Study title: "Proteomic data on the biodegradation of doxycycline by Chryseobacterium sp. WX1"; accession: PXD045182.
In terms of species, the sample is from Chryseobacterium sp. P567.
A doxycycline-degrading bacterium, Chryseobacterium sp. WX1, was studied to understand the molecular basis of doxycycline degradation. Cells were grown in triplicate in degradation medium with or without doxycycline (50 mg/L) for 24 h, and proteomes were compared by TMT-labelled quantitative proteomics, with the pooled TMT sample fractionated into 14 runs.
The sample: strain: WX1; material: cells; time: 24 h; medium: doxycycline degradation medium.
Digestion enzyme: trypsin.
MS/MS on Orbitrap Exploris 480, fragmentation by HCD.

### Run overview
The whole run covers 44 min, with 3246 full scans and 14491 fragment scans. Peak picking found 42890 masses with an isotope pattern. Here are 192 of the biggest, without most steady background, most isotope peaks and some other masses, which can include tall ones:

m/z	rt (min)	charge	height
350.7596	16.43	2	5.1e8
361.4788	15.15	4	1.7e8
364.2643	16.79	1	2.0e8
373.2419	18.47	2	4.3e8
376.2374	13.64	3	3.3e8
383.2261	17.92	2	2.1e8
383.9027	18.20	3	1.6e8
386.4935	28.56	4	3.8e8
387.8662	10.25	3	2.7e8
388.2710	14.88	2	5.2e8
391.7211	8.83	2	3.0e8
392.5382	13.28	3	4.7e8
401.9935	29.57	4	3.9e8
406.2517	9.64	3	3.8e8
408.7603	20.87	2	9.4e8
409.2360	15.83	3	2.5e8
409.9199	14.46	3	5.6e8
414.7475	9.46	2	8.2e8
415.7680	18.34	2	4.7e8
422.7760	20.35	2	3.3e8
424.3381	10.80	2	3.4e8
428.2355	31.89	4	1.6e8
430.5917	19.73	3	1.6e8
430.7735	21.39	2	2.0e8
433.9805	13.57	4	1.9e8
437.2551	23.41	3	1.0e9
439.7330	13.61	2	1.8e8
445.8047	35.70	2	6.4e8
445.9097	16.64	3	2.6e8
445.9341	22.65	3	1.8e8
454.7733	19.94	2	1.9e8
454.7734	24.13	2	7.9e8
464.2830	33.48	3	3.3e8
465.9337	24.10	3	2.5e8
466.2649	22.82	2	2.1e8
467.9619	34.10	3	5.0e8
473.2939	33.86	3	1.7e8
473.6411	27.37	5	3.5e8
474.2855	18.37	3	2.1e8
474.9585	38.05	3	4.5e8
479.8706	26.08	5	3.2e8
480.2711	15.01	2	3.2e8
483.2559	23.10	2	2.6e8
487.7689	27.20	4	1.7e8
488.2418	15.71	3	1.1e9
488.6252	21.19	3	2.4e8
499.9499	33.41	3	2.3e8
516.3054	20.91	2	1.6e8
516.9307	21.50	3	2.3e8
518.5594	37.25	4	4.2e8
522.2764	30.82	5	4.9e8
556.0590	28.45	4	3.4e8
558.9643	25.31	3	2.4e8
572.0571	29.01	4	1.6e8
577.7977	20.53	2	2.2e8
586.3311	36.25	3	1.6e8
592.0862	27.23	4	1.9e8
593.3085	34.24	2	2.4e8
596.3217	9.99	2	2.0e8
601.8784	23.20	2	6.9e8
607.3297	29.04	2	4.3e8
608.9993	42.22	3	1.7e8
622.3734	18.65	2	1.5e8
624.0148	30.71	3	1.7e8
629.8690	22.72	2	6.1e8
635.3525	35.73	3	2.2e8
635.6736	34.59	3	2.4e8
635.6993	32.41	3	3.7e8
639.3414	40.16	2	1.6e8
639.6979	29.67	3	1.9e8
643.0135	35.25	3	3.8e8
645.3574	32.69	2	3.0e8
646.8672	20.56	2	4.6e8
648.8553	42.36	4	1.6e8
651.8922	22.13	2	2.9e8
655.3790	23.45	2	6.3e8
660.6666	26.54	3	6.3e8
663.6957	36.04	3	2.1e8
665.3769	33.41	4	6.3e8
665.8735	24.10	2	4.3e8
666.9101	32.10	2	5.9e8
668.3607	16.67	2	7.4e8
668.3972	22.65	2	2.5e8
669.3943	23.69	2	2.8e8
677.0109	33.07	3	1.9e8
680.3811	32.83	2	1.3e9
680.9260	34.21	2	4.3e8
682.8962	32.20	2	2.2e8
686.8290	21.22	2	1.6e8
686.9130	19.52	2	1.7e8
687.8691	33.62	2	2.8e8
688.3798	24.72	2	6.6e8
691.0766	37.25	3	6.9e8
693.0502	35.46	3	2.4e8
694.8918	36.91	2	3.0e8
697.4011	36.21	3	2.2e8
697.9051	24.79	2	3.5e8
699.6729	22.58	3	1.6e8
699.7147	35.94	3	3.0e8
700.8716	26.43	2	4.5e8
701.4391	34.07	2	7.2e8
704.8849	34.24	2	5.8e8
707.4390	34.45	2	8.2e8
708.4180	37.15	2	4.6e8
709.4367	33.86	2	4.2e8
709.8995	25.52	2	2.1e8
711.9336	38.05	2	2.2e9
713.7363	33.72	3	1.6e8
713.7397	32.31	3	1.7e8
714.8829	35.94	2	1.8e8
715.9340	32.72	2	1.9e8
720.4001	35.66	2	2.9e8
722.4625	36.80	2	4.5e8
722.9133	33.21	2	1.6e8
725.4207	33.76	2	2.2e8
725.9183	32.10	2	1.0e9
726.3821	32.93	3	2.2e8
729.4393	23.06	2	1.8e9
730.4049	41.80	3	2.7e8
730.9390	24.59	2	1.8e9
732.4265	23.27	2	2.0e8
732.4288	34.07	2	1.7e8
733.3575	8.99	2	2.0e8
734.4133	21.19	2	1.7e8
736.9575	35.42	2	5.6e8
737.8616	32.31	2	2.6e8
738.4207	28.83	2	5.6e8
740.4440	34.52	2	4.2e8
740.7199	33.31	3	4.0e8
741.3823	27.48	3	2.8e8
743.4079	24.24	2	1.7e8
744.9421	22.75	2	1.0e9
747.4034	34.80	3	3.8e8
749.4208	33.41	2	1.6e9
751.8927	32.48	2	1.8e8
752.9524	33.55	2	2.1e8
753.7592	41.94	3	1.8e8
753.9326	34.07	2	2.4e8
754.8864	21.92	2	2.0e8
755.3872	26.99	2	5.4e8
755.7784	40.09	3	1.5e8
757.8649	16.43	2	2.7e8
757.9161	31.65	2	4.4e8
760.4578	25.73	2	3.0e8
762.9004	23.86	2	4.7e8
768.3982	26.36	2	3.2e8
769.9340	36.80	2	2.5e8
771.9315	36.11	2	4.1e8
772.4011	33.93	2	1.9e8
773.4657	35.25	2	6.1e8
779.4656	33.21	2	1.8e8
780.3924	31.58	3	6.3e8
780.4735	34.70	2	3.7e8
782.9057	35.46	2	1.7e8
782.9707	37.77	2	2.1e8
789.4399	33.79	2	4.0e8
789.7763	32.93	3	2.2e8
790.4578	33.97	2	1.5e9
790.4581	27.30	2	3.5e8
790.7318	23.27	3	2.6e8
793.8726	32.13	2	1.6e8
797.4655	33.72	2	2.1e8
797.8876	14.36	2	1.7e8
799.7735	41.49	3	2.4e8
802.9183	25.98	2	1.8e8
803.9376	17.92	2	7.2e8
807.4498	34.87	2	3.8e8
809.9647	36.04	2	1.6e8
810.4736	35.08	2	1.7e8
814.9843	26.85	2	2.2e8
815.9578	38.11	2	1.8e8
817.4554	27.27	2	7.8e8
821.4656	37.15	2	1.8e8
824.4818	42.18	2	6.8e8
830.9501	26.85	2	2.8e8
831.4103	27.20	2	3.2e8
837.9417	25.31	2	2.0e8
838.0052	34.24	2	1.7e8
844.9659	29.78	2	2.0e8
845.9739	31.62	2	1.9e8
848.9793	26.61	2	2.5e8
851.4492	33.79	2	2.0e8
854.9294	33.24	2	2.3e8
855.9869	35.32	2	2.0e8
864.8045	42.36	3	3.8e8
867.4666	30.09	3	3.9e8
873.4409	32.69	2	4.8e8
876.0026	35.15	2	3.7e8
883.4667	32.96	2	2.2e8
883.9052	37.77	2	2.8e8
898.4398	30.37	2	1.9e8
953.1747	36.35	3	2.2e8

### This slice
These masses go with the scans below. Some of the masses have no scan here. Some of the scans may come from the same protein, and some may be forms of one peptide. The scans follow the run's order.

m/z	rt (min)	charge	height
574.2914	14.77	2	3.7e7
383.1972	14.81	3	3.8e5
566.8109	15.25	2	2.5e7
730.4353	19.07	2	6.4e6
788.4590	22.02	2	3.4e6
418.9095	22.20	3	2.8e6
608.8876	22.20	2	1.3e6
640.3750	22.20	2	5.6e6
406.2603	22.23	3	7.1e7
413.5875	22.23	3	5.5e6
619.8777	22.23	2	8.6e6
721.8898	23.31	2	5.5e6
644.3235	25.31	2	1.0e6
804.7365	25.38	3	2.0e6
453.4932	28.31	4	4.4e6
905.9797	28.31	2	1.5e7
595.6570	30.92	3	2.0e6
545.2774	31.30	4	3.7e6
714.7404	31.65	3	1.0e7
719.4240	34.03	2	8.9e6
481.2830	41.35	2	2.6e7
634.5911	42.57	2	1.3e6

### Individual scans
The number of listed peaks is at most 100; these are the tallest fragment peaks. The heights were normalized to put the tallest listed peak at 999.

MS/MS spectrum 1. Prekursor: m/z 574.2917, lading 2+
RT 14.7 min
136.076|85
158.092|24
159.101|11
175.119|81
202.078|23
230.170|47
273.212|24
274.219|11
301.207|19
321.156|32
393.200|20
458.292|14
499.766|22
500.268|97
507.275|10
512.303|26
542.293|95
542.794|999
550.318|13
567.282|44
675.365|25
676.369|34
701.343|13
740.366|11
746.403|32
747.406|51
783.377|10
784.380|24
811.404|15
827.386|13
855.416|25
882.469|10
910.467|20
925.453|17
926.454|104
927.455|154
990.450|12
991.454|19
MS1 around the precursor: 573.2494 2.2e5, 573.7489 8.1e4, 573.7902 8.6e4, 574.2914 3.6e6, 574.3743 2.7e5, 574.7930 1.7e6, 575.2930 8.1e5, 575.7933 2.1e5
Annotated peaks:
* 175.119 = y1 +R
* 301.207 = b1 +(+229.16)-A
* 158.092 = y1-17
* 321.156 = y2-17
* 783.377 = y6-64
* 512.303 = b3-64
* 675.365 = b4-64
* 746.403 = b5-64
* 273.212 = a1
* 542.293 = p-64(2+)
* 136.076 = imm Y
* 230.170 = whole tag
Putative peptide: (+229.16)-AM(+15.99)QYAYR (confidence 90%)
Source protein: Large ribosomal subunit protein bL20 (rplT, A0A1Z3W0L1, Chryseobacterium indologenes)

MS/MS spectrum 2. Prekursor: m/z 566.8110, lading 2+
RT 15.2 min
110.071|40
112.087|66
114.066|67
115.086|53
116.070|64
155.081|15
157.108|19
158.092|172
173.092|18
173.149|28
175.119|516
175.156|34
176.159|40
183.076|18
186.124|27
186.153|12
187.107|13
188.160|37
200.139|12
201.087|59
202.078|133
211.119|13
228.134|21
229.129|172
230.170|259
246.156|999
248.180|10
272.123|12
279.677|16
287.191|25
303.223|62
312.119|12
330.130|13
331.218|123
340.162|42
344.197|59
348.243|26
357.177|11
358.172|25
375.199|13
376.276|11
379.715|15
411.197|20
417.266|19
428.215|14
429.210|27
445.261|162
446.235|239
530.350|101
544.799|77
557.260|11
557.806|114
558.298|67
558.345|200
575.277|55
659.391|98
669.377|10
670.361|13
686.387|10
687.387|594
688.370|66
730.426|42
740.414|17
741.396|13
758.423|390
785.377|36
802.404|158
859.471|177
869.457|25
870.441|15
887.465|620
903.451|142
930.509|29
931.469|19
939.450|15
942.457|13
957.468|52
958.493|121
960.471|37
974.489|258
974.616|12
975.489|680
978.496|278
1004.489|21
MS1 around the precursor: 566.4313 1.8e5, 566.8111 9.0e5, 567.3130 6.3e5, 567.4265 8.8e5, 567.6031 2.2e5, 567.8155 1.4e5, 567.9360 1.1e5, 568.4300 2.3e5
Annotated peaks:
* 175.119 = y1 +R
* 246.156 = y2 +A
* 375.199 = y3 +E
* 446.235 = y4 +A
* 575.277 = y5 +E
* 802.404 = y7 +NI
* 331.218 = b1 +(+229.16)-T
* 445.261 = b2 +N
* 558.345 = b3 +I
* 687.387 = b4 +E
* 758.423 = b5 +A
* 887.465 = b6 +E
* 157.108 = y1-18
* 158.092 = y1-17
* 229.129 = y2-17
* 358.172 = y3-17
* 429.210 = y4-17
* 785.377 = y7-17
* 669.377 = b4-18
* 670.361 = b4-17
* 740.414 = b5-18
* 741.396 = b5-17
* 869.457 = b6-18
* 870.441 = b6-17
* 303.223 = a1
* 417.266 = a2
* 530.350 = a3
* 659.391 = a4
* 730.426 = a5
* 859.471 = a6
* 557.806 = p-18(2+)
* 558.298 = p-17(2+)
* 173.092 = EA-28 internal
* 183.076 = EA-18 internal
* 200.139 = NI-28 internal
* 201.087 = EA internal
* 228.134 = NI internal
* 272.123 = AEA internal
* 312.119 = EAE-18 internal
* 330.130 = EAE internal
* 357.177 = NIE internal
* 428.215 = NIEA internal
* 112.087 = imm R-17
* 230.170 = whole tag
Putative peptide: (+229.16)-TNIEAEAR (confidence 80%); else (+229.16)-TNLEAEAR (confidence 15%)
I/L variants: identical fragment masses.
Source protein: RagB/SusD family nutrient uptake outer membrane protein (EG352_09535, A0AAD1DV30, Chryseobacterium indologenes)

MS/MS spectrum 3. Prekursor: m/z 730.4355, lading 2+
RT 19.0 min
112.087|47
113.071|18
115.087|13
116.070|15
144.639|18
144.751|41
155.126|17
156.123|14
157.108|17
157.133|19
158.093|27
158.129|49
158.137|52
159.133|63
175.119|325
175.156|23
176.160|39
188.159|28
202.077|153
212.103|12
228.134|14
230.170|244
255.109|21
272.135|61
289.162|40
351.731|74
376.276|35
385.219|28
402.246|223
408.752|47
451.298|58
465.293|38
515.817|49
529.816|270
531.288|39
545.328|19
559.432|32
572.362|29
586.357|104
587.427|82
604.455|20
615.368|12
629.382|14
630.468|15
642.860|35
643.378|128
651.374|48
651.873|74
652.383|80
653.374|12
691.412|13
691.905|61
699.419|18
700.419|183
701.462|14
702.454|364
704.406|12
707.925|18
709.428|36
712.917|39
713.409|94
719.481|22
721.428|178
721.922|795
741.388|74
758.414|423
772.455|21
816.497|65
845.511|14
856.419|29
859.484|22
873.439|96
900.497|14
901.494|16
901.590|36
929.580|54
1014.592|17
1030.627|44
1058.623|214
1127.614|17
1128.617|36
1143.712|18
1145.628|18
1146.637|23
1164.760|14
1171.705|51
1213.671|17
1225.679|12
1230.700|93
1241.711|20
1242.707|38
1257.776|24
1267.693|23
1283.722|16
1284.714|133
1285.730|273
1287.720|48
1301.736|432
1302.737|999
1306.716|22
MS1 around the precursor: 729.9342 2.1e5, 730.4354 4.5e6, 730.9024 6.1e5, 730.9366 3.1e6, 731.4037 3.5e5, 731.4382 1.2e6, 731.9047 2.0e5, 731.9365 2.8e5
Annotated peaks:
* 175.119 = y1 +R
* 289.162 = y2 +N
* 402.246 = y3 +L
* 531.288 = y4 +E
* 758.414 = y6 +NI
* 873.439 = y7 +N(+0.98)
* 587.427 = b1 +(+229.16)-K(+229.16)
* 702.454 = b2 +N(+0.98)
* 816.497 = b3 +N
* 929.580 = b4 +I
* 465.293 = b4(2+)
* 1058.623 = b5 +E
* 529.816 = b5(2+)
* 1171.705 = b6 +L
* 586.357 = b6(2+)
* 643.378 = b7(2+) +N
* 157.108 = y1-18
* 158.093 = y1-17
* 272.135 = y2-17
* 385.219 = y3-17
* 741.388 = y6-17
* 856.419 = y7-17
* 559.432 = a1
* 901.590 = a4
* 1030.627 = a5
* 1143.712 = a6
* 721.428 = p-18(2+)
* 721.922 = p-17(2+)
* 228.134 = NI internal
* 112.087 = imm R-17
* 230.170 = whole tag
Putative peptide: (+229.16)-K(+229.16)N(+0.98)NIELNR (confidence 99%)
Source protein: Large ribosomal subunit protein bL20 (rplT, A0A1Z3W0L1, Chryseobacterium indologenes)

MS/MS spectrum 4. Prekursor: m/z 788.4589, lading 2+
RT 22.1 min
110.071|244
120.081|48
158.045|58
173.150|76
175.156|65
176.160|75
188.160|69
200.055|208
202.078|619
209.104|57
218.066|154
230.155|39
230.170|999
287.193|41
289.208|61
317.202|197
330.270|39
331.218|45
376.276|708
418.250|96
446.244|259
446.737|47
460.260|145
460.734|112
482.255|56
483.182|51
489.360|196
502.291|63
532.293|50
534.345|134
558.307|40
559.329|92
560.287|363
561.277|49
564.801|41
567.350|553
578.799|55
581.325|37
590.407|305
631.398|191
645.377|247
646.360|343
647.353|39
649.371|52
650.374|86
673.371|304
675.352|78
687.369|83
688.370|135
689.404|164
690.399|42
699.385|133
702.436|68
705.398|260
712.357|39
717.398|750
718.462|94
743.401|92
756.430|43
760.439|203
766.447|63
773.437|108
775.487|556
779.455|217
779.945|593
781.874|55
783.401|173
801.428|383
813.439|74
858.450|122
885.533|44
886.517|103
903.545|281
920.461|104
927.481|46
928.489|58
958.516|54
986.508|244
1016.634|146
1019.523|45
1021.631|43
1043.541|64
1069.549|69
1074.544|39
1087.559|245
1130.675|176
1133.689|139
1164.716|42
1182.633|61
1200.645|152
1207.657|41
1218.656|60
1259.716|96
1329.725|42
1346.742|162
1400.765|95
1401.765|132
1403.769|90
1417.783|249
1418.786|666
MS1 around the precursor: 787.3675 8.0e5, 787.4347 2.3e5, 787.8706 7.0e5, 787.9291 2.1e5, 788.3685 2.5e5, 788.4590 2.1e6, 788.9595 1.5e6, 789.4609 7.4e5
Annotated peaks:
* 376.276 = y1 +K(+229.16)
* 489.360 = y2 +L
* 590.407 = y3 +T
* 718.462 = y4 +Q
* 775.487 = y5 +G
* 903.545 = y6 +Q
* 1016.634 = y7 +L
* 1130.675 = y8 +N
* 1259.716 = y9 +E
* 317.202 = b1 +(+229.16)-S
* 446.244 = b2 +E
* 560.287 = b3 +N
* 673.371 = b4 +L
* 801.428 = b5 +Q
* 858.450 = b6 +G
* 986.508 = b7 +Q
* 1087.559 = b8 +T
* 1200.645 = b9 +L
* 885.533 = y6-18
* 886.517 = y6-17
* 1069.549 = b8-18
* 1182.633 = b9-18
* 289.208 = a1
* 418.250 = a2
* 532.293 = a3
* 645.377 = a4
* 773.437 = a5
* 958.516 = a7
* 779.455 = p-18(2+)
* 779.945 = p-17(2+)
* 230.170 = whole tag
Putative peptide: (+229.16)-SENLQGQTLK(+229.16) (confidence 99%)
Source protein: SPFH domain-containing protein (EG352_02365, A0A5R9PM51, Chryseobacterium indologenes)

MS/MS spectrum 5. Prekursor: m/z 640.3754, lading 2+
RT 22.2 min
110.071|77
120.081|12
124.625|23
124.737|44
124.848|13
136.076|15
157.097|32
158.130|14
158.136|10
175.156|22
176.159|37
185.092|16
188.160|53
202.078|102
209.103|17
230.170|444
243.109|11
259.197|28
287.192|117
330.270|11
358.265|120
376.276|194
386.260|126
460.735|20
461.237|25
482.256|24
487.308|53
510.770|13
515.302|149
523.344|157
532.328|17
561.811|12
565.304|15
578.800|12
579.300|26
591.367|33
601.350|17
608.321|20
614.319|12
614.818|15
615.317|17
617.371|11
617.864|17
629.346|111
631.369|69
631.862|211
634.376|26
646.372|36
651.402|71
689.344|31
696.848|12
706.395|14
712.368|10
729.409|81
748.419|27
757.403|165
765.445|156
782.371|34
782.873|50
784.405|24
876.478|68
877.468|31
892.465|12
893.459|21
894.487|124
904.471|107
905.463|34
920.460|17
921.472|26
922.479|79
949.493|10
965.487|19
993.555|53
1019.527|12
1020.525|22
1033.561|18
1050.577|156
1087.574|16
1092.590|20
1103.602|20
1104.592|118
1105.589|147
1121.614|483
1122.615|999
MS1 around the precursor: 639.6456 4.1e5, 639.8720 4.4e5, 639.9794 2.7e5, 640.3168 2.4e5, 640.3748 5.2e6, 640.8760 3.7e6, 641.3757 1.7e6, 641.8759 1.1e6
Annotated peaks:
* 376.276 = y1 +K(+229.16)
* 523.344 = y2 +F
* 651.402 = y3 +Q
* 765.445 = y4 +N
* 894.487 = y5 +E
* 993.555 = y6 +V
* 287.192 = b1 +(+229.16)-G
* 386.260 = b2 +V
* 515.302 = b3 +E
* 629.346 = b4 +N
* 757.403 = b5 +Q
* 904.471 = b6 +F
* 634.376 = y3-17
* 748.419 = y4-17
* 876.478 = y5-18
* 877.468 = y5-17
* 259.197 = a1
* 358.265 = a2
* 487.308 = a3
* 601.350 = a4
* 729.409 = a5
* 631.369 = p-18(2+)
* 631.862 = p-17(2+)
* 120.081 = imm F
* 230.170 = whole tag
Putative peptide: (+229.16)-GVENQFK(+229.16) (confidence 99%)
Source protein: DNA topoisomerase (EU348_06700, A0A411DKJ2, Chryseobacterium indologenes)

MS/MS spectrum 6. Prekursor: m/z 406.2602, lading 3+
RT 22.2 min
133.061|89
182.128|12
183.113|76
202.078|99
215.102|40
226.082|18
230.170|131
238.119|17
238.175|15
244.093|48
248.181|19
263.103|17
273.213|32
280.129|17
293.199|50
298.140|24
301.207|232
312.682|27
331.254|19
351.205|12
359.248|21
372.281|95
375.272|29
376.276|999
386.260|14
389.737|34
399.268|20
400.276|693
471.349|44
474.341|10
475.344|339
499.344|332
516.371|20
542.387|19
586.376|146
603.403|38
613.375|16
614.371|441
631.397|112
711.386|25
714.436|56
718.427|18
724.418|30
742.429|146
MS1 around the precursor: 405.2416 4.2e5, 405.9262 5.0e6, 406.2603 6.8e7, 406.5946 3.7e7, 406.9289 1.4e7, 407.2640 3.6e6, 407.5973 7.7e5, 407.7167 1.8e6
Annotated peaks:
* 376.276 = y1 +K(+229.16)
* 475.344 = y2 +V
* 238.175 = y2(2+)
* 603.403 = y3 +Q
* 718.427 = y4 +D
* 301.207 = b1 +(+229.16)-A
* 400.276 = b2 +V
* 499.344 = b3 +V
* 614.371 = b4 +D
* 742.429 = b5 +Q
* 359.248 = y1-17
* 586.376 = y3-17
* 351.205 = y4-17(2+)
* 724.418 = b5-18
* 273.213 = a1
* 372.281 = a2
* 471.349 = a3
* 714.436 = a5
* 215.102 = VD internal
* 244.093 = DQ internal
* 230.170 = whole tag
Putative peptide: (+229.16)-AVVDQVK(+229.16) (confidence 98%)
Source protein: Large ribosomal subunit protein bL20 (rplT, A0A1Z3W0L1, Chryseobacterium indologenes)

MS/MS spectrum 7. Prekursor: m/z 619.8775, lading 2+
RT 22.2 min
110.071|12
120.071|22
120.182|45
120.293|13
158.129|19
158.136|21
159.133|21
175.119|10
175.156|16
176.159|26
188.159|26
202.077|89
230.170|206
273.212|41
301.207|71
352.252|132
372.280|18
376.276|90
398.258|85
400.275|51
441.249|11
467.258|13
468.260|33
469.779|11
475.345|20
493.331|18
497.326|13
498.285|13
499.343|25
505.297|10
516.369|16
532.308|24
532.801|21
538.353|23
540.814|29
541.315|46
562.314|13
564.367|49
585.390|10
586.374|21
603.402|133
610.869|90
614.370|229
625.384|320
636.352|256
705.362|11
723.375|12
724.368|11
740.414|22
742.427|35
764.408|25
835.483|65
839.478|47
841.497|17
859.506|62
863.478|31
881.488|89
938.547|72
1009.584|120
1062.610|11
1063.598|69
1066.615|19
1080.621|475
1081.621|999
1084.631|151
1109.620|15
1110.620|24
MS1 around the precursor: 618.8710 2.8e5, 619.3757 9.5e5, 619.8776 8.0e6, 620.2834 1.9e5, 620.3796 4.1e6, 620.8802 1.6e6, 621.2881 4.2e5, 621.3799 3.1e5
Relative to scan 6, the neutral mass is about 21.98 Da heavier. The peaks in common include that scan's b1, b2, b3, y1, y2 and y3. Moved by the same mass: scan 6's b4 to 636.352, b5 to 764.408, y4 to 740.414.
Annotated peaks:
* 376.276 = y1 +K(+229.16)
* 475.345 = y2 +V
* 603.402 = y3 +Q
* 740.414 = y4 +D(+21.98)
* 839.478 = y5 +V
* 938.547 = y6 +V
* 469.779 = y6(2+)
* 301.207 = b1 +(+229.16)-A
* 400.275 = b2 +V
* 499.343 = b3 +V
* 636.352 = b4 +D(+21.98)
* 764.408 = b5 +Q
* 863.478 = b6 +V
* 585.390 = y3-18
* 586.374 = y3-17
* 273.212 = a1
* 372.280 = a2
* 835.483 = a6
* 610.869 = p-18(2+)
* 230.170 = whole tag
Putative peptide: (+229.16)-AVVDQVK(+229.16) with a sodium ion in place of a proton (+21.982 Da); the site is not settled (confidence 90%)
Source protein: Large ribosomal subunit protein bL20 (rplT, A0A1Z3W0L1, Chryseobacterium indologenes)

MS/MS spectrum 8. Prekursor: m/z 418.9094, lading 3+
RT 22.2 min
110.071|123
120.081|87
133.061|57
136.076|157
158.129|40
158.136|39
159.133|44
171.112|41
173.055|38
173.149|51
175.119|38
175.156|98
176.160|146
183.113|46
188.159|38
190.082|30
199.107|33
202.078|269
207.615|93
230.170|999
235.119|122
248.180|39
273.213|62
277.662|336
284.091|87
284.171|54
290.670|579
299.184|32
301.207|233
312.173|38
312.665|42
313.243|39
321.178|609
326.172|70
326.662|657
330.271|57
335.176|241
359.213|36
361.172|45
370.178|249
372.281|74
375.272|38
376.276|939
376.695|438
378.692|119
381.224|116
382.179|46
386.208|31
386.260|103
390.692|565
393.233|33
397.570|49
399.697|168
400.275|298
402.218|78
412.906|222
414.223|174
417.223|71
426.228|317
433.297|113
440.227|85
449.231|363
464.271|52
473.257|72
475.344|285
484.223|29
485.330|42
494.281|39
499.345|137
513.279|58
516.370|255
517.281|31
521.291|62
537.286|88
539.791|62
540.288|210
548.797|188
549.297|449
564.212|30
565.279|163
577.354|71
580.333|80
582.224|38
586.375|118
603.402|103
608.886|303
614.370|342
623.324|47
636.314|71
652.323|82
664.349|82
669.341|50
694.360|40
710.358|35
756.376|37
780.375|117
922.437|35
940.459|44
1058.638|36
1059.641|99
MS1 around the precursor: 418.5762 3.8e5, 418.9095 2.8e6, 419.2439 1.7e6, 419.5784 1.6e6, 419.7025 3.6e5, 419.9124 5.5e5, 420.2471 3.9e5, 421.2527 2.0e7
Compared with scan 6, this peptide measures about 37.95 Da heavier. The peaks in common include scan 6's b1, b2, b3, y1, y2 and y3. Moved by the same mass: that scan's b4 to 652.323, b5 to 780.375, y4 to 756.376.
Annotated peaks:
* 376.276 = y1 +K(+229.16)
* 475.344 = y2 +V
* 603.402 = y3 +Q
* 756.376 = y4 +D(+37.95)
* 378.692 = y4(2+)
* 301.207 = b1 +(+229.16)-A
* 400.275 = b2 +V
* 499.345 = b3 +V
* 652.323 = b4 +D(+37.95)
* 780.375 = b5 +Q
* 586.375 = y3-17
* 370.178 = y4-17(2+)
* 273.213 = a1
* 372.281 = a2
* 412.906 = p-18(3+)
* 230.170 = whole tag
Putative peptide: (+229.16)-AVVDQVK(+229.16) and a calcium ion in place of two protons (+37.947 Da), position not fixed by the fragments (confidence 90%)
Source protein: Large ribosomal subunit protein bL20 (rplT, A0A1Z3W0L1, Chryseobacterium indologenes)

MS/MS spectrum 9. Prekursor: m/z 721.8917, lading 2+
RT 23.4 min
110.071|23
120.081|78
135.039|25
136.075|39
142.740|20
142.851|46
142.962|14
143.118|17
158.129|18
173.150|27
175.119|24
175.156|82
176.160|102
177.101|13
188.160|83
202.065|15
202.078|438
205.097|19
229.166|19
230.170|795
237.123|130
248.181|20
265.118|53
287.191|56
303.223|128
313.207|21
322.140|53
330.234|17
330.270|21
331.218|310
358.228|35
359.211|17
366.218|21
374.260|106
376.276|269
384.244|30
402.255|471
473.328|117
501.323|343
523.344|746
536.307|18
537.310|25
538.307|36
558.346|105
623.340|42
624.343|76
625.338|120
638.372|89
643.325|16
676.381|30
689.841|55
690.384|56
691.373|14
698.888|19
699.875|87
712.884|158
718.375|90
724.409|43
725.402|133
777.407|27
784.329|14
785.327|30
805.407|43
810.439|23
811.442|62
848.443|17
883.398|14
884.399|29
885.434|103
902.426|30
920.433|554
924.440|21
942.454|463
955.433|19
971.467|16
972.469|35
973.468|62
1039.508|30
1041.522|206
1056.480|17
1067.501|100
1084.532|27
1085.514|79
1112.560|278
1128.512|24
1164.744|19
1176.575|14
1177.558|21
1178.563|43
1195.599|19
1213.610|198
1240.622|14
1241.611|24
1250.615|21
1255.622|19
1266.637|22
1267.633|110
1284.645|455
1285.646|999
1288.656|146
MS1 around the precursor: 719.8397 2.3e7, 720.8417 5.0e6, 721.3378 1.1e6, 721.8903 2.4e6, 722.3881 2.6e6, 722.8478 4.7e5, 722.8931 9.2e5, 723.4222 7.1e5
Annotated peaks:
* 376.276 = y1 +K(+229.16)
* 523.344 = y2 +F
* 638.372 = y3 +D
* 725.402 = y4 +S
* 885.434 = y5 +C(+57.02)
* 942.454 = y6 +G
* 1041.522 = y7 +V
* 1112.560 = y8 +A
* 331.218 = b1 +(+229.16)-T
* 402.255 = b2 +A
* 501.323 = b3 +V
* 558.346 = b4 +G
* 718.375 = b5 +C(+57.02)
* 805.407 = b6 +S
* 920.433 = b7 +D
* 1067.501 = b8 +F
* 924.440 = y6-18
* 384.244 = b2-18
* 902.426 = b7-18
* 303.223 = a1
* 374.260 = a2
* 473.328 = a3
* 690.384 = a5
* 777.407 = a6
* 1039.508 = a8
* 712.884 = p-18(2+)
* 120.081 = imm F
* 230.170 = whole tag
Putative peptide: (+229.16)-TAVGC(+57.02)SDFK(+229.16) (confidence 99%)
Source protein: DNA topoisomerase (EU348_06700, A0A411DKJ2, Chryseobacterium indologenes)

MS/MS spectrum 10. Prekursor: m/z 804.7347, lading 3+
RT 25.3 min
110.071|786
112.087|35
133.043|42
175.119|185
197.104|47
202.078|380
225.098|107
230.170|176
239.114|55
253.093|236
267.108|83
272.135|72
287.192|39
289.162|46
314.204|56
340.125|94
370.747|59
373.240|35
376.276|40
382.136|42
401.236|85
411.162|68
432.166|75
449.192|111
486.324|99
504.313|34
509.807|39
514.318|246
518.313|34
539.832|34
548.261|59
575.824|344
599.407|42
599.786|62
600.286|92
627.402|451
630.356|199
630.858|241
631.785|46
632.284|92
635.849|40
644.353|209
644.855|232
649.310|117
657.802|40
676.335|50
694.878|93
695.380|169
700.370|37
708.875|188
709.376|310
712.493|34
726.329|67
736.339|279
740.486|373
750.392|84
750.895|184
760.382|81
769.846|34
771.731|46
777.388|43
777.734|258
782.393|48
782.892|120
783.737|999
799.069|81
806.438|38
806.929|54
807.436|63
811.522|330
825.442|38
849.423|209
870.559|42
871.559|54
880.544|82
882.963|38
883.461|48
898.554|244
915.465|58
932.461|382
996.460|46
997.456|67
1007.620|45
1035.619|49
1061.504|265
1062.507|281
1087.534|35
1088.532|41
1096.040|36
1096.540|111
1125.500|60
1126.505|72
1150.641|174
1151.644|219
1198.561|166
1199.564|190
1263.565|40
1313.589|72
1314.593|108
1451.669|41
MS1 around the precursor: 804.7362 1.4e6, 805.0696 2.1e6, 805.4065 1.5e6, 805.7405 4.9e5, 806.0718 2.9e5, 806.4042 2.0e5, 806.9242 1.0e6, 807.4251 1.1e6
Annotated peaks:
* 175.119 = y1 +R
* 289.162 = y2 +N
* 449.192 = y3 +C(+57.02)
* 225.098 = y3(2+)
* 548.261 = y4 +V
* 649.310 = y5 +T
* 736.339 = y6 +S
* 849.423 = y7 +L
* 996.460 = y8 +M(+15.99)
* 1125.500 = y9 +E
* 631.785 = y10(2+) +H
* 287.192 = b1 +(+229.16)-G
* 401.236 = b2 +N
* 514.318 = b3 +L
* 627.402 = b4 +L
* 740.486 = b5 +L
* 811.522 = b6 +A
* 898.554 = b7 +S
* 1035.619 = b8 +H
* 518.313 = b8(2+)
* 1150.641 = b9 +D
* 575.824 = b9(2+)
* 644.353 = b10(2+) +H
* 708.875 = b11(2+) +E
* 782.393 = b12(2+) +M(+15.99)
* 272.135 = y2-17
* 432.166 = y3-17
* 632.284 = y5-17
* 932.461 = y8-64
* 1061.504 = y9-64
* 1198.561 = y10-64
* 599.786 = y10-64(2+)
* 1313.589 = y11-64
* 880.544 = b7-18
* 373.240 = a2
* 486.324 = a3
* 599.407 = a4
* 712.493 = a5
* 870.559 = a7
* 1007.620 = a8
* 799.069 = p-17(3+)
* 239.114 = HE-28 internal
* 253.093 = HD internal
* 267.108 = HE internal
* 340.125 = SHD internal
* 382.136 = DHE internal
* 411.162 = ASHD internal
* 110.071 = imm H
* 112.087 = imm R-17
* 133.043 = imm C(cam)
* 230.170 = whole tag
* 644.855 = b10(2+) 13C
* 709.376 = b11(2+) 13C
* 1062.507 = y9-64 13C
* 1126.505 = y9 13C
* 1151.644 = b9 13C
* 1199.564 = y10-64 13C
* 1314.593 = y11-64 13C
Putative peptide: (+229.16)-GNLLLASHDHEM(+15.99)LSTVC(+57.02)NR (confidence 60%); else (+229.16)-GNILLASHDHEM(+15.99)LSTVC(+57.02)NR (confidence 40%)
I/L variants: identical fragment masses.
Source protein: Probable ATP-binding protein YbiT (EG352_17465, A0AAD1DX06, Chryseobacterium indologenes)

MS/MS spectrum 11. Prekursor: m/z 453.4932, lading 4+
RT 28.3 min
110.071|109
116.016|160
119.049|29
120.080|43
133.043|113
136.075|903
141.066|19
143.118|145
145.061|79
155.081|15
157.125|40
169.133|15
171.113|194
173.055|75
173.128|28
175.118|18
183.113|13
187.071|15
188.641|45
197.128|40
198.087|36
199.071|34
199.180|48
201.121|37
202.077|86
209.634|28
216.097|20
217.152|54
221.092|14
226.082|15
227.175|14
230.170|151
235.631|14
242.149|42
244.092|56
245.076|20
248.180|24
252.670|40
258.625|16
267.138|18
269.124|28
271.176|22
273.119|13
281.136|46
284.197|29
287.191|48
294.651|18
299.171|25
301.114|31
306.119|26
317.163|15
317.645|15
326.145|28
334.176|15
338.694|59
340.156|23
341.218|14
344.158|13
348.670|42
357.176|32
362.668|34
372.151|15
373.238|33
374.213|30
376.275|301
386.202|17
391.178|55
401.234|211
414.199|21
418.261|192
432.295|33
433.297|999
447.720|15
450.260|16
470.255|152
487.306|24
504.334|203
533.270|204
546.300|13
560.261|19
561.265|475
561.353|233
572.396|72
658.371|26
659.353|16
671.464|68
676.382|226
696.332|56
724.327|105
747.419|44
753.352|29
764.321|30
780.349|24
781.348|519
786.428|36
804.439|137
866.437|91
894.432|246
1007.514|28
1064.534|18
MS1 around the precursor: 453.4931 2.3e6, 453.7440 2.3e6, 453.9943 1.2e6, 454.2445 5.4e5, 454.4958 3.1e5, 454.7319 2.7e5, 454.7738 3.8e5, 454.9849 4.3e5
Annotated peaks:
* 376.275 = y1 +K(+229.16)
* 188.641 = y1(2+)
* 433.297 = y2 +G
* 217.152 = y2(2+)
* 504.334 = y3 +A
* 252.670 = y3(2+)
* 561.353 = y4 +G
* 676.382 = y5 +N(+0.98)
* 338.694 = y5(2+)
* 747.419 = y6 +A
* 374.213 = y6(2+)
* 804.439 = y7 +G
* 287.191 = b1 +(+229.16)-G
* 401.234 = b2 +N
* 561.265 = b3 +C(+57.02)
* 724.327 = b4 +Y
* 781.348 = b5 +G
* 894.432 = b6 +I
* 1007.514 = b7 +I
* 1064.534 = b8 +G
* 487.306 = y3-17
* 659.353 = y5-17
* 764.321 = b5-17
* 373.238 = a2
* 533.270 = a3
* 696.332 = a4
* 753.352 = a5
* 866.437 = a6
* 143.118 = GI-28 internal
* 145.061 = N(+0.98)G-28 internal
* 171.113 = GI internal
* 173.055 = N(+0.98)G internal
* 187.071 = AN(+0.98) internal
* 199.180 = II-28 internal
* 221.092 = YG internal
* 227.175 = II internal
* 242.149 = IGA internal
* 244.092 = GAN(+0.98) internal
* 284.197 = GII internal
* 301.114 = GAN(+0.98)G internal
* 334.176 = YGI internal
* 341.218 = GIIG internal
* 357.176 = IGAN(+0.98) internal
* 133.043 = imm C(cam)
* 136.075 = imm Y
* 230.170 = whole tag
Putative peptide: (+229.16)-GNC(+57.02)YGIIGAN(+0.98)GAGK(+229.16) (confidence 99%)
Source protein: Probable ATP-binding protein YbiT (EG352_17465, A0AAD1DX06, Chryseobacterium indologenes)

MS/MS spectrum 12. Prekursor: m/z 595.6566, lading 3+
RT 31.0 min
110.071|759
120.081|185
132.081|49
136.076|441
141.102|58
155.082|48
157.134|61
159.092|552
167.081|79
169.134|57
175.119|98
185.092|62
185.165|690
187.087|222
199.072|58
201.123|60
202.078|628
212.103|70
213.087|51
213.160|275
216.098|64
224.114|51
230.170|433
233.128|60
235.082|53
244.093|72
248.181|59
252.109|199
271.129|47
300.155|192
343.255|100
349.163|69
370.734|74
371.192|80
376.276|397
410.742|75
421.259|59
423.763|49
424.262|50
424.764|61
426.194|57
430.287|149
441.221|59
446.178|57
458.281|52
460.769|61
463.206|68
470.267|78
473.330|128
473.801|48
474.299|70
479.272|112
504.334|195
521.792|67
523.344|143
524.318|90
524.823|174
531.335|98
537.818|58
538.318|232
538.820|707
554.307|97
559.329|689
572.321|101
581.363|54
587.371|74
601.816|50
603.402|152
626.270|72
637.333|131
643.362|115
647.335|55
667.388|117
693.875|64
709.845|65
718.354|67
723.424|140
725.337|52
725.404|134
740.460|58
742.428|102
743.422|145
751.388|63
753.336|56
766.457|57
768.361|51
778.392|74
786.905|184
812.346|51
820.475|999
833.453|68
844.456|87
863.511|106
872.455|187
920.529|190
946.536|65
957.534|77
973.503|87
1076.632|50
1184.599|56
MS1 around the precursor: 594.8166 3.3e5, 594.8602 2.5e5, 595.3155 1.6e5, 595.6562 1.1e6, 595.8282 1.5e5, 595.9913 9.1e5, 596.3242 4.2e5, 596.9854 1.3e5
Annotated peaks:
* 376.276 = y1 +K(+229.16)
* 523.344 = y2 +F
* 723.424 = y4 +EA
* 820.475 = y5 +P
* 410.742 = y5(2+)
* 957.534 = y6 +H
* 479.272 = y6(2+)
* 601.816 = y8(2+) +MN
* 637.333 = y9(2+) +A
* 693.875 = y10(2+) +L
* 751.388 = y11(2+) +D
* 786.905 = y12(2+) +A
* 213.160 = b2 +VL
* 470.267 = y6-18(2+)
* 1184.599 = y8-18
* 778.392 = y12-17(2+)
* 185.165 = a2
* 300.155 = LAD internal
* 349.163 = NHP internal
* 371.192 = ADLA internal
* 110.071 = imm H
* 120.081 = imm F
* 230.170 = whole tag
Putative peptide: VLADLAMNHPEAFK(+229.16) (confidence 99%)
Source protein: Large ribosomal subunit protein bL20 (rplT, A0A1Z3W0L1, Chryseobacterium indologenes)

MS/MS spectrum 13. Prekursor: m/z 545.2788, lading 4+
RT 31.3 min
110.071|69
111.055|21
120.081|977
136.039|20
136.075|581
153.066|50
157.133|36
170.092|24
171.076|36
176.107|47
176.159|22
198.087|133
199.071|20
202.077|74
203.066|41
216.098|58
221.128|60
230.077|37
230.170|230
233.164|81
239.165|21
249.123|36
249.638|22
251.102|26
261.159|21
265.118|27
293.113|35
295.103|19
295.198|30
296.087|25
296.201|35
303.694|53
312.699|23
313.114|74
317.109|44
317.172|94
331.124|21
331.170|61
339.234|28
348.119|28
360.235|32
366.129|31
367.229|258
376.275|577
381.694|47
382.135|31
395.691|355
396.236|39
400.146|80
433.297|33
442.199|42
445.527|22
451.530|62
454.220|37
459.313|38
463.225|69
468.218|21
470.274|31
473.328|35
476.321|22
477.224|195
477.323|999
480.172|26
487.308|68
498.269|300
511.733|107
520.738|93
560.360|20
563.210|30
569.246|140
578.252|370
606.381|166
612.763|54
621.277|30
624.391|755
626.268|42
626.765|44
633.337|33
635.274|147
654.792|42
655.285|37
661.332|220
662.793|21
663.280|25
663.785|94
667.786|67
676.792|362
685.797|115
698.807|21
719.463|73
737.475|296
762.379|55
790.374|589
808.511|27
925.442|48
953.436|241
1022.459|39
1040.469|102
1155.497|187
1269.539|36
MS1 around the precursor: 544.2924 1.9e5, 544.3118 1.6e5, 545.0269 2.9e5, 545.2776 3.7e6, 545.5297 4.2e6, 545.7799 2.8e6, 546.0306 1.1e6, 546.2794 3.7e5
Annotated peaks:
* 376.275 = y1 +K(+229.16)
* 477.323 = y2 +T
* 239.165 = y2(2+)
* 624.391 = y3 +F
* 312.699 = y3(2+)
* 737.475 = y4 +L
* 808.511 = y5 +A
* 367.229 = b1 +(+229.16)-H
* 498.269 = b2 +M
* 249.638 = b2(2+)
* 661.332 = b3 +Y
* 331.170 = b3(2+)
* 790.374 = b4 +E
* 395.691 = b4(2+)
* 953.436 = b5 +Y
* 477.224 = b5(2+)
* 1040.469 = b6 +S
* 520.738 = b6(2+)
* 1155.497 = b7 +D
* 578.252 = b7(2+)
* 1269.539 = b8 +N
* 635.274 = b8(2+)
* 685.797 = b9(2+) +T
* 459.313 = y2-18
* 606.381 = y3-18
* 303.694 = y3-18(2+)
* 719.463 = y4-18
* 360.235 = y4-18(2+)
* 468.218 = b5-18(2+)
* 1022.459 = b6-18
* 511.733 = b6-18(2+)
* 569.246 = b7-18(2+)
* 626.268 = b8-18(2+)
* 626.765 = b8-17(2+)
* 676.792 = b9-18(2+)
* 339.234 = a1
* 470.274 = a2
* 633.337 = a3
* 762.379 = a4
* 925.442 = a5
* 198.087 = NT-18 internal
* 203.066 = SD internal
* 216.098 = NT internal
* 221.128 = FT-28 internal
* 230.077 = DN internal
* 233.164 = LF-28 internal
* 249.123 = FT internal
* 251.102 = YS internal
* 261.159 = LF internal
* 265.118 = YE-28 internal
* 293.113 = YE internal
* 313.114 = DNT-18 internal
* 317.109 = SDN internal
* 331.124 = DNT internal
* 348.119 = YSD-18 internal
* 366.129 = YSD internal
* 480.172 = YSDN internal
* 110.071 = imm H
* 120.081 = imm F
* 136.075 = imm Y
* 230.170 = whole tag
Putative peptide: (+229.16)-HMYEYSDNTALFTK(+229.16) (confidence 99%)
Source protein: NADH-quinone oxidoreductase subunit N (nuoN, A0A411DPG3, Chryseobacterium indologenes)

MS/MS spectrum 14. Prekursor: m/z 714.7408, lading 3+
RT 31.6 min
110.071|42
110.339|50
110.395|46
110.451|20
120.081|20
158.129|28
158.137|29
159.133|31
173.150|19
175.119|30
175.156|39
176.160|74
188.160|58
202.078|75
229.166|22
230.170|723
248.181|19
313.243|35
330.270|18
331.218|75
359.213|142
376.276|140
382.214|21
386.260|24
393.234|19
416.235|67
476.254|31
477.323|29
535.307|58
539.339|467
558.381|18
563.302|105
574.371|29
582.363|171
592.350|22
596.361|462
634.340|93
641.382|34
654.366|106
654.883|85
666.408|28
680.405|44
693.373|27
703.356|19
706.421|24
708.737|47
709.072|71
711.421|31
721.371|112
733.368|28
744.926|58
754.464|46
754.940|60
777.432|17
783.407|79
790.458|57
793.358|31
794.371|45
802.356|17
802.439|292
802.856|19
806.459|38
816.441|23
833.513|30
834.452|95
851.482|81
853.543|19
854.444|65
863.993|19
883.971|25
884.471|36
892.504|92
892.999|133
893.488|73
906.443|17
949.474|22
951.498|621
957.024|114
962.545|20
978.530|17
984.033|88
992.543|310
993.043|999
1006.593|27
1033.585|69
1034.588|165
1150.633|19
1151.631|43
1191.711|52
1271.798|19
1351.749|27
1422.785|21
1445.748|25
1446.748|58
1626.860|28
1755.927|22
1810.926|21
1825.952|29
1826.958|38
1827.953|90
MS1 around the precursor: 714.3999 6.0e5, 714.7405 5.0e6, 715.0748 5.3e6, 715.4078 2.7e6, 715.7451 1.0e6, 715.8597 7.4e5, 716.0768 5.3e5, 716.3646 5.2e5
Annotated peaks:
* 376.276 = y1 +K(+229.16)
* 539.339 = y2 +Y
* 654.366 = y3 +D
* 783.407 = y4 +E
* 854.444 = y5 +A
* 951.498 = y6 +P
* 476.254 = y6(2+)
* 654.883 = y7(2+) +K(+229.16)
* 711.421 = y8(2+) +L
* 754.940 = y9(2+) +S
* 790.458 = y10(2+) +A
* 863.993 = y11(2+) +F
* 892.504 = y12(2+) +G
* 359.213 = b1 +(+229.16)-E
* 416.235 = b2 +G
* 563.302 = b3 +F
* 634.340 = b4 +A
* 721.371 = b5 +S
* 834.452 = b6 +L
* 1191.711 = b7 +K(+229.16)
* 596.361 = b7(2+)
* 680.405 = b9(2+) +PA
* 744.926 = b10(2+) +E
* 802.439 = b11(2+) +D
* 883.971 = b12(2+) +Y
* 703.356 = b5-18
* 816.441 = b6-18
* 331.218 = a1
* 535.307 = a3
* 693.373 = a5
* 806.459 = a6
* 708.737 = p-18(3+)
* 558.381 = SLK(+229.16) internal
* 120.081 = imm F
* 230.170 = whole tag
* 709.072 = p-18(3+) 13C
* 884.471 = b12(2+) 13C
* 892.999 = y12(2+) 13C
Putative peptide: (+229.16)-EGFASLK(+229.16)PAEDYK(+229.16) (confidence 99%)
Source protein: DNA topoisomerase (EU348_06700, A0A411DKJ2, Chryseobacterium indologenes)

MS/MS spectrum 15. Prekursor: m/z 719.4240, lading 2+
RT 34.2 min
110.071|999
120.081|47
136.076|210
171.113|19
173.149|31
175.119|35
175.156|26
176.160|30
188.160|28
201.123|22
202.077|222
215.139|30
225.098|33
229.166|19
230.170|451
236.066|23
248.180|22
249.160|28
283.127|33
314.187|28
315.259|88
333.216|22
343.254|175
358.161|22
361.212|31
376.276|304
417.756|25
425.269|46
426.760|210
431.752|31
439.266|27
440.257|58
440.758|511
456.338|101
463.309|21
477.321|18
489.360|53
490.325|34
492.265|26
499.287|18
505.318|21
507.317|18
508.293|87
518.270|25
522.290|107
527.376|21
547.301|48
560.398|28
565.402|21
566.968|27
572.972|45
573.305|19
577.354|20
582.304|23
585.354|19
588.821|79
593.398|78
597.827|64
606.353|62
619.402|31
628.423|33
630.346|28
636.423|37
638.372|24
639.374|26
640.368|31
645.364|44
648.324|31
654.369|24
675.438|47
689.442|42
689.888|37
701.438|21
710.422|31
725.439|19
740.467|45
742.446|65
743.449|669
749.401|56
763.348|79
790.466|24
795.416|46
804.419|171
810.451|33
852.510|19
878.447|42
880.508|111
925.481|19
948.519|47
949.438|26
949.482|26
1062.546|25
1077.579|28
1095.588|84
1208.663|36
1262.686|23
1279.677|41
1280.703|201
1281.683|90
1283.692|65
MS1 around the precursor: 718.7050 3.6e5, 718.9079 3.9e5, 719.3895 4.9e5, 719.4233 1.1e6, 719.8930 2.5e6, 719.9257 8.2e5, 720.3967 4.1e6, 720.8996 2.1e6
Annotated peaks:
* 376.276 = y1 +K(+229.16)
* 489.360 = y2 +L
* 560.398 = y3 +A
* 689.442 = y4 +E
* 948.519 = y7 +SGD
* 1095.588 = y8 +F
* 343.254 = b1 +(+229.16)-L
* 490.325 = b2 +F
* 577.354 = b3 +S
* 749.401 = b5 +GD
* 878.447 = b6 +E
* 949.482 = b7 +A
* 1077.579 = y8-18
* 315.259 = a1
* 710.422 = p-18(2+)
* 120.081 = imm F
* 230.170 = whole tag
Putative peptide: (+229.16)-LFSGDEALK(+229.16) (confidence 80%)
Source protein: Probable ATP-binding protein YbiT (EG352_17465, A0AAD1DX06, Chryseobacterium indologenes), if the peptide is right

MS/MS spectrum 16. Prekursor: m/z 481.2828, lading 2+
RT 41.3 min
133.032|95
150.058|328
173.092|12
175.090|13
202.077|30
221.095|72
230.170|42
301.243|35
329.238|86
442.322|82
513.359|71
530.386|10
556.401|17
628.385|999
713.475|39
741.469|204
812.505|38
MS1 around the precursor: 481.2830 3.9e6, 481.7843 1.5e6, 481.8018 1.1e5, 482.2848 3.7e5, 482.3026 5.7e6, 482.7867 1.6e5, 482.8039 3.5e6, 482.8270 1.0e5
Annotated peaks:
* 150.058 = y1 +M
* 221.095 = y2 +A
* 329.238 = b1 +(+229.16)-V
* 442.322 = b2 +L
* 513.359 = b3 +A
* 628.385 = b4 +D
* 741.469 = b5 +L
* 812.505 = b6 +A
* 301.243 = a1
* 713.475 = a5
* 230.170 = whole tag
Putative peptide: (+229.16)-VLADLAM (confidence 99%)
Source protein: Large ribosomal subunit protein bL20 (rplT, A0A1Z3W0L1, Chryseobacterium indologenes)

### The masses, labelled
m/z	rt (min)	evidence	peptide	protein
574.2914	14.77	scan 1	(+229.16)-AM(+15.99)QYAYR	rplT
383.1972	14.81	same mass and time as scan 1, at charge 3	(+229.16)-AM(+15.99)QYAYR	rplT
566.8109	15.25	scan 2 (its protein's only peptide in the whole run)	(+229.16)-TNIEAEAR (I or L uncertain)	RagB/SusD family nutrient uptake outer membrane protein (A0AAD1DV30) (rests on one peptide)
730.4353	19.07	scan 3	(+229.16)-K(+229.16)N(+0.98)NIELNR	rplT
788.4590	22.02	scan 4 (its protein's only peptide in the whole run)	(+229.16)-SENLQGQTLK(+229.16)	SPFH domain-containing protein (A0A5R9PM51) (rests on one peptide)
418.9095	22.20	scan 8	(+229.16)-AVVDQVK(+229.16), carrying a calcium ion in place of two protons (+37.947 Da) at an undetermined site	rplT
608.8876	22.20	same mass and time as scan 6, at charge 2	(+229.16)-AVVDQVK(+229.16)	rplT
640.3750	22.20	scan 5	(+229.16)-GVENQFK(+229.16)	DNA topoisomerase (A0A411DKJ2)
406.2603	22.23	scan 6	(+229.16)-AVVDQVK(+229.16)	rplT
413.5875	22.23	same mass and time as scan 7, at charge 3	(+229.16)-AVVDQVK(+229.16), carrying a sodium ion in place of a proton (+21.982 Da) at an undetermined site	rplT
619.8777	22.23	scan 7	(+229.16)-AVVDQVK(+229.16) + a sodium ion in place of a proton (+21.982 Da) (site open)	rplT
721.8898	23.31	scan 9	(+229.16)-TAVGC(+57.02)SDFK(+229.16)	DNA topoisomerase (A0A411DKJ2)
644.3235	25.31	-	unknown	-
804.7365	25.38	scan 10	(+229.16)-GNLLLASHDHEM(+15.99)LSTVC(+57.02)NR (I or L uncertain)	Probable ATP-binding protein YbiT (A0AAD1DX06)
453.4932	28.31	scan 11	(+229.16)-GNC(+57.02)YGIIGAN(+0.98)GAGK(+229.16)	Probable ATP-binding protein YbiT (A0AAD1DX06)
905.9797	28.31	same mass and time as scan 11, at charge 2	(+229.16)-GNC(+57.02)YGIIGAN(+0.98)GAGK(+229.16)	Probable ATP-binding protein YbiT (A0AAD1DX06)
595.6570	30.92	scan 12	VLADLAMNHPEAFK(+229.16)	rplT
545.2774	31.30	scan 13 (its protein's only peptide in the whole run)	(+229.16)-HMYEYSDNTALFTK(+229.16)	nuoN (rests on one peptide)
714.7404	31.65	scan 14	(+229.16)-EGFASLK(+229.16)PAEDYK(+229.16)	DNA topoisomerase (A0A411DKJ2)
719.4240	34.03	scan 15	(+229.16)-LFSGDEALK(+229.16) (uncertain)	Probable ATP-binding protein YbiT (A0AAD1DX06), if the peptide is right
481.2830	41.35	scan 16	(+229.16)-VLADLAM	rplT
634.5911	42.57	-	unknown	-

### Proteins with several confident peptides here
- Scans 1, 3, 6, 7, 8, 12 and 16: 5 peptides of Large ribosomal subunit protein bL20 (rplT, A0A1Z3W0L1, Chryseobacterium indologenes). These scans cover residues 42-48, 85-92 and 94-114 of its 114 residues.
- Scans 5, 9 and 14: 3 peptides of DNA topoisomerase (EU348_06700, A0A411DKJ2, Chryseobacterium indologenes). These scans cover residues 80-86, 140-152 and 642-650 of its 708 residues.
- Scans 10 and 11: 2 peptides of Probable ATP-binding protein YbiT (EG352_17465, A0AAD1DX06, Chryseobacterium indologenes). These scans cover residues 27-40 and 488-506 of its 540 residues. Scan 15 may belong here too.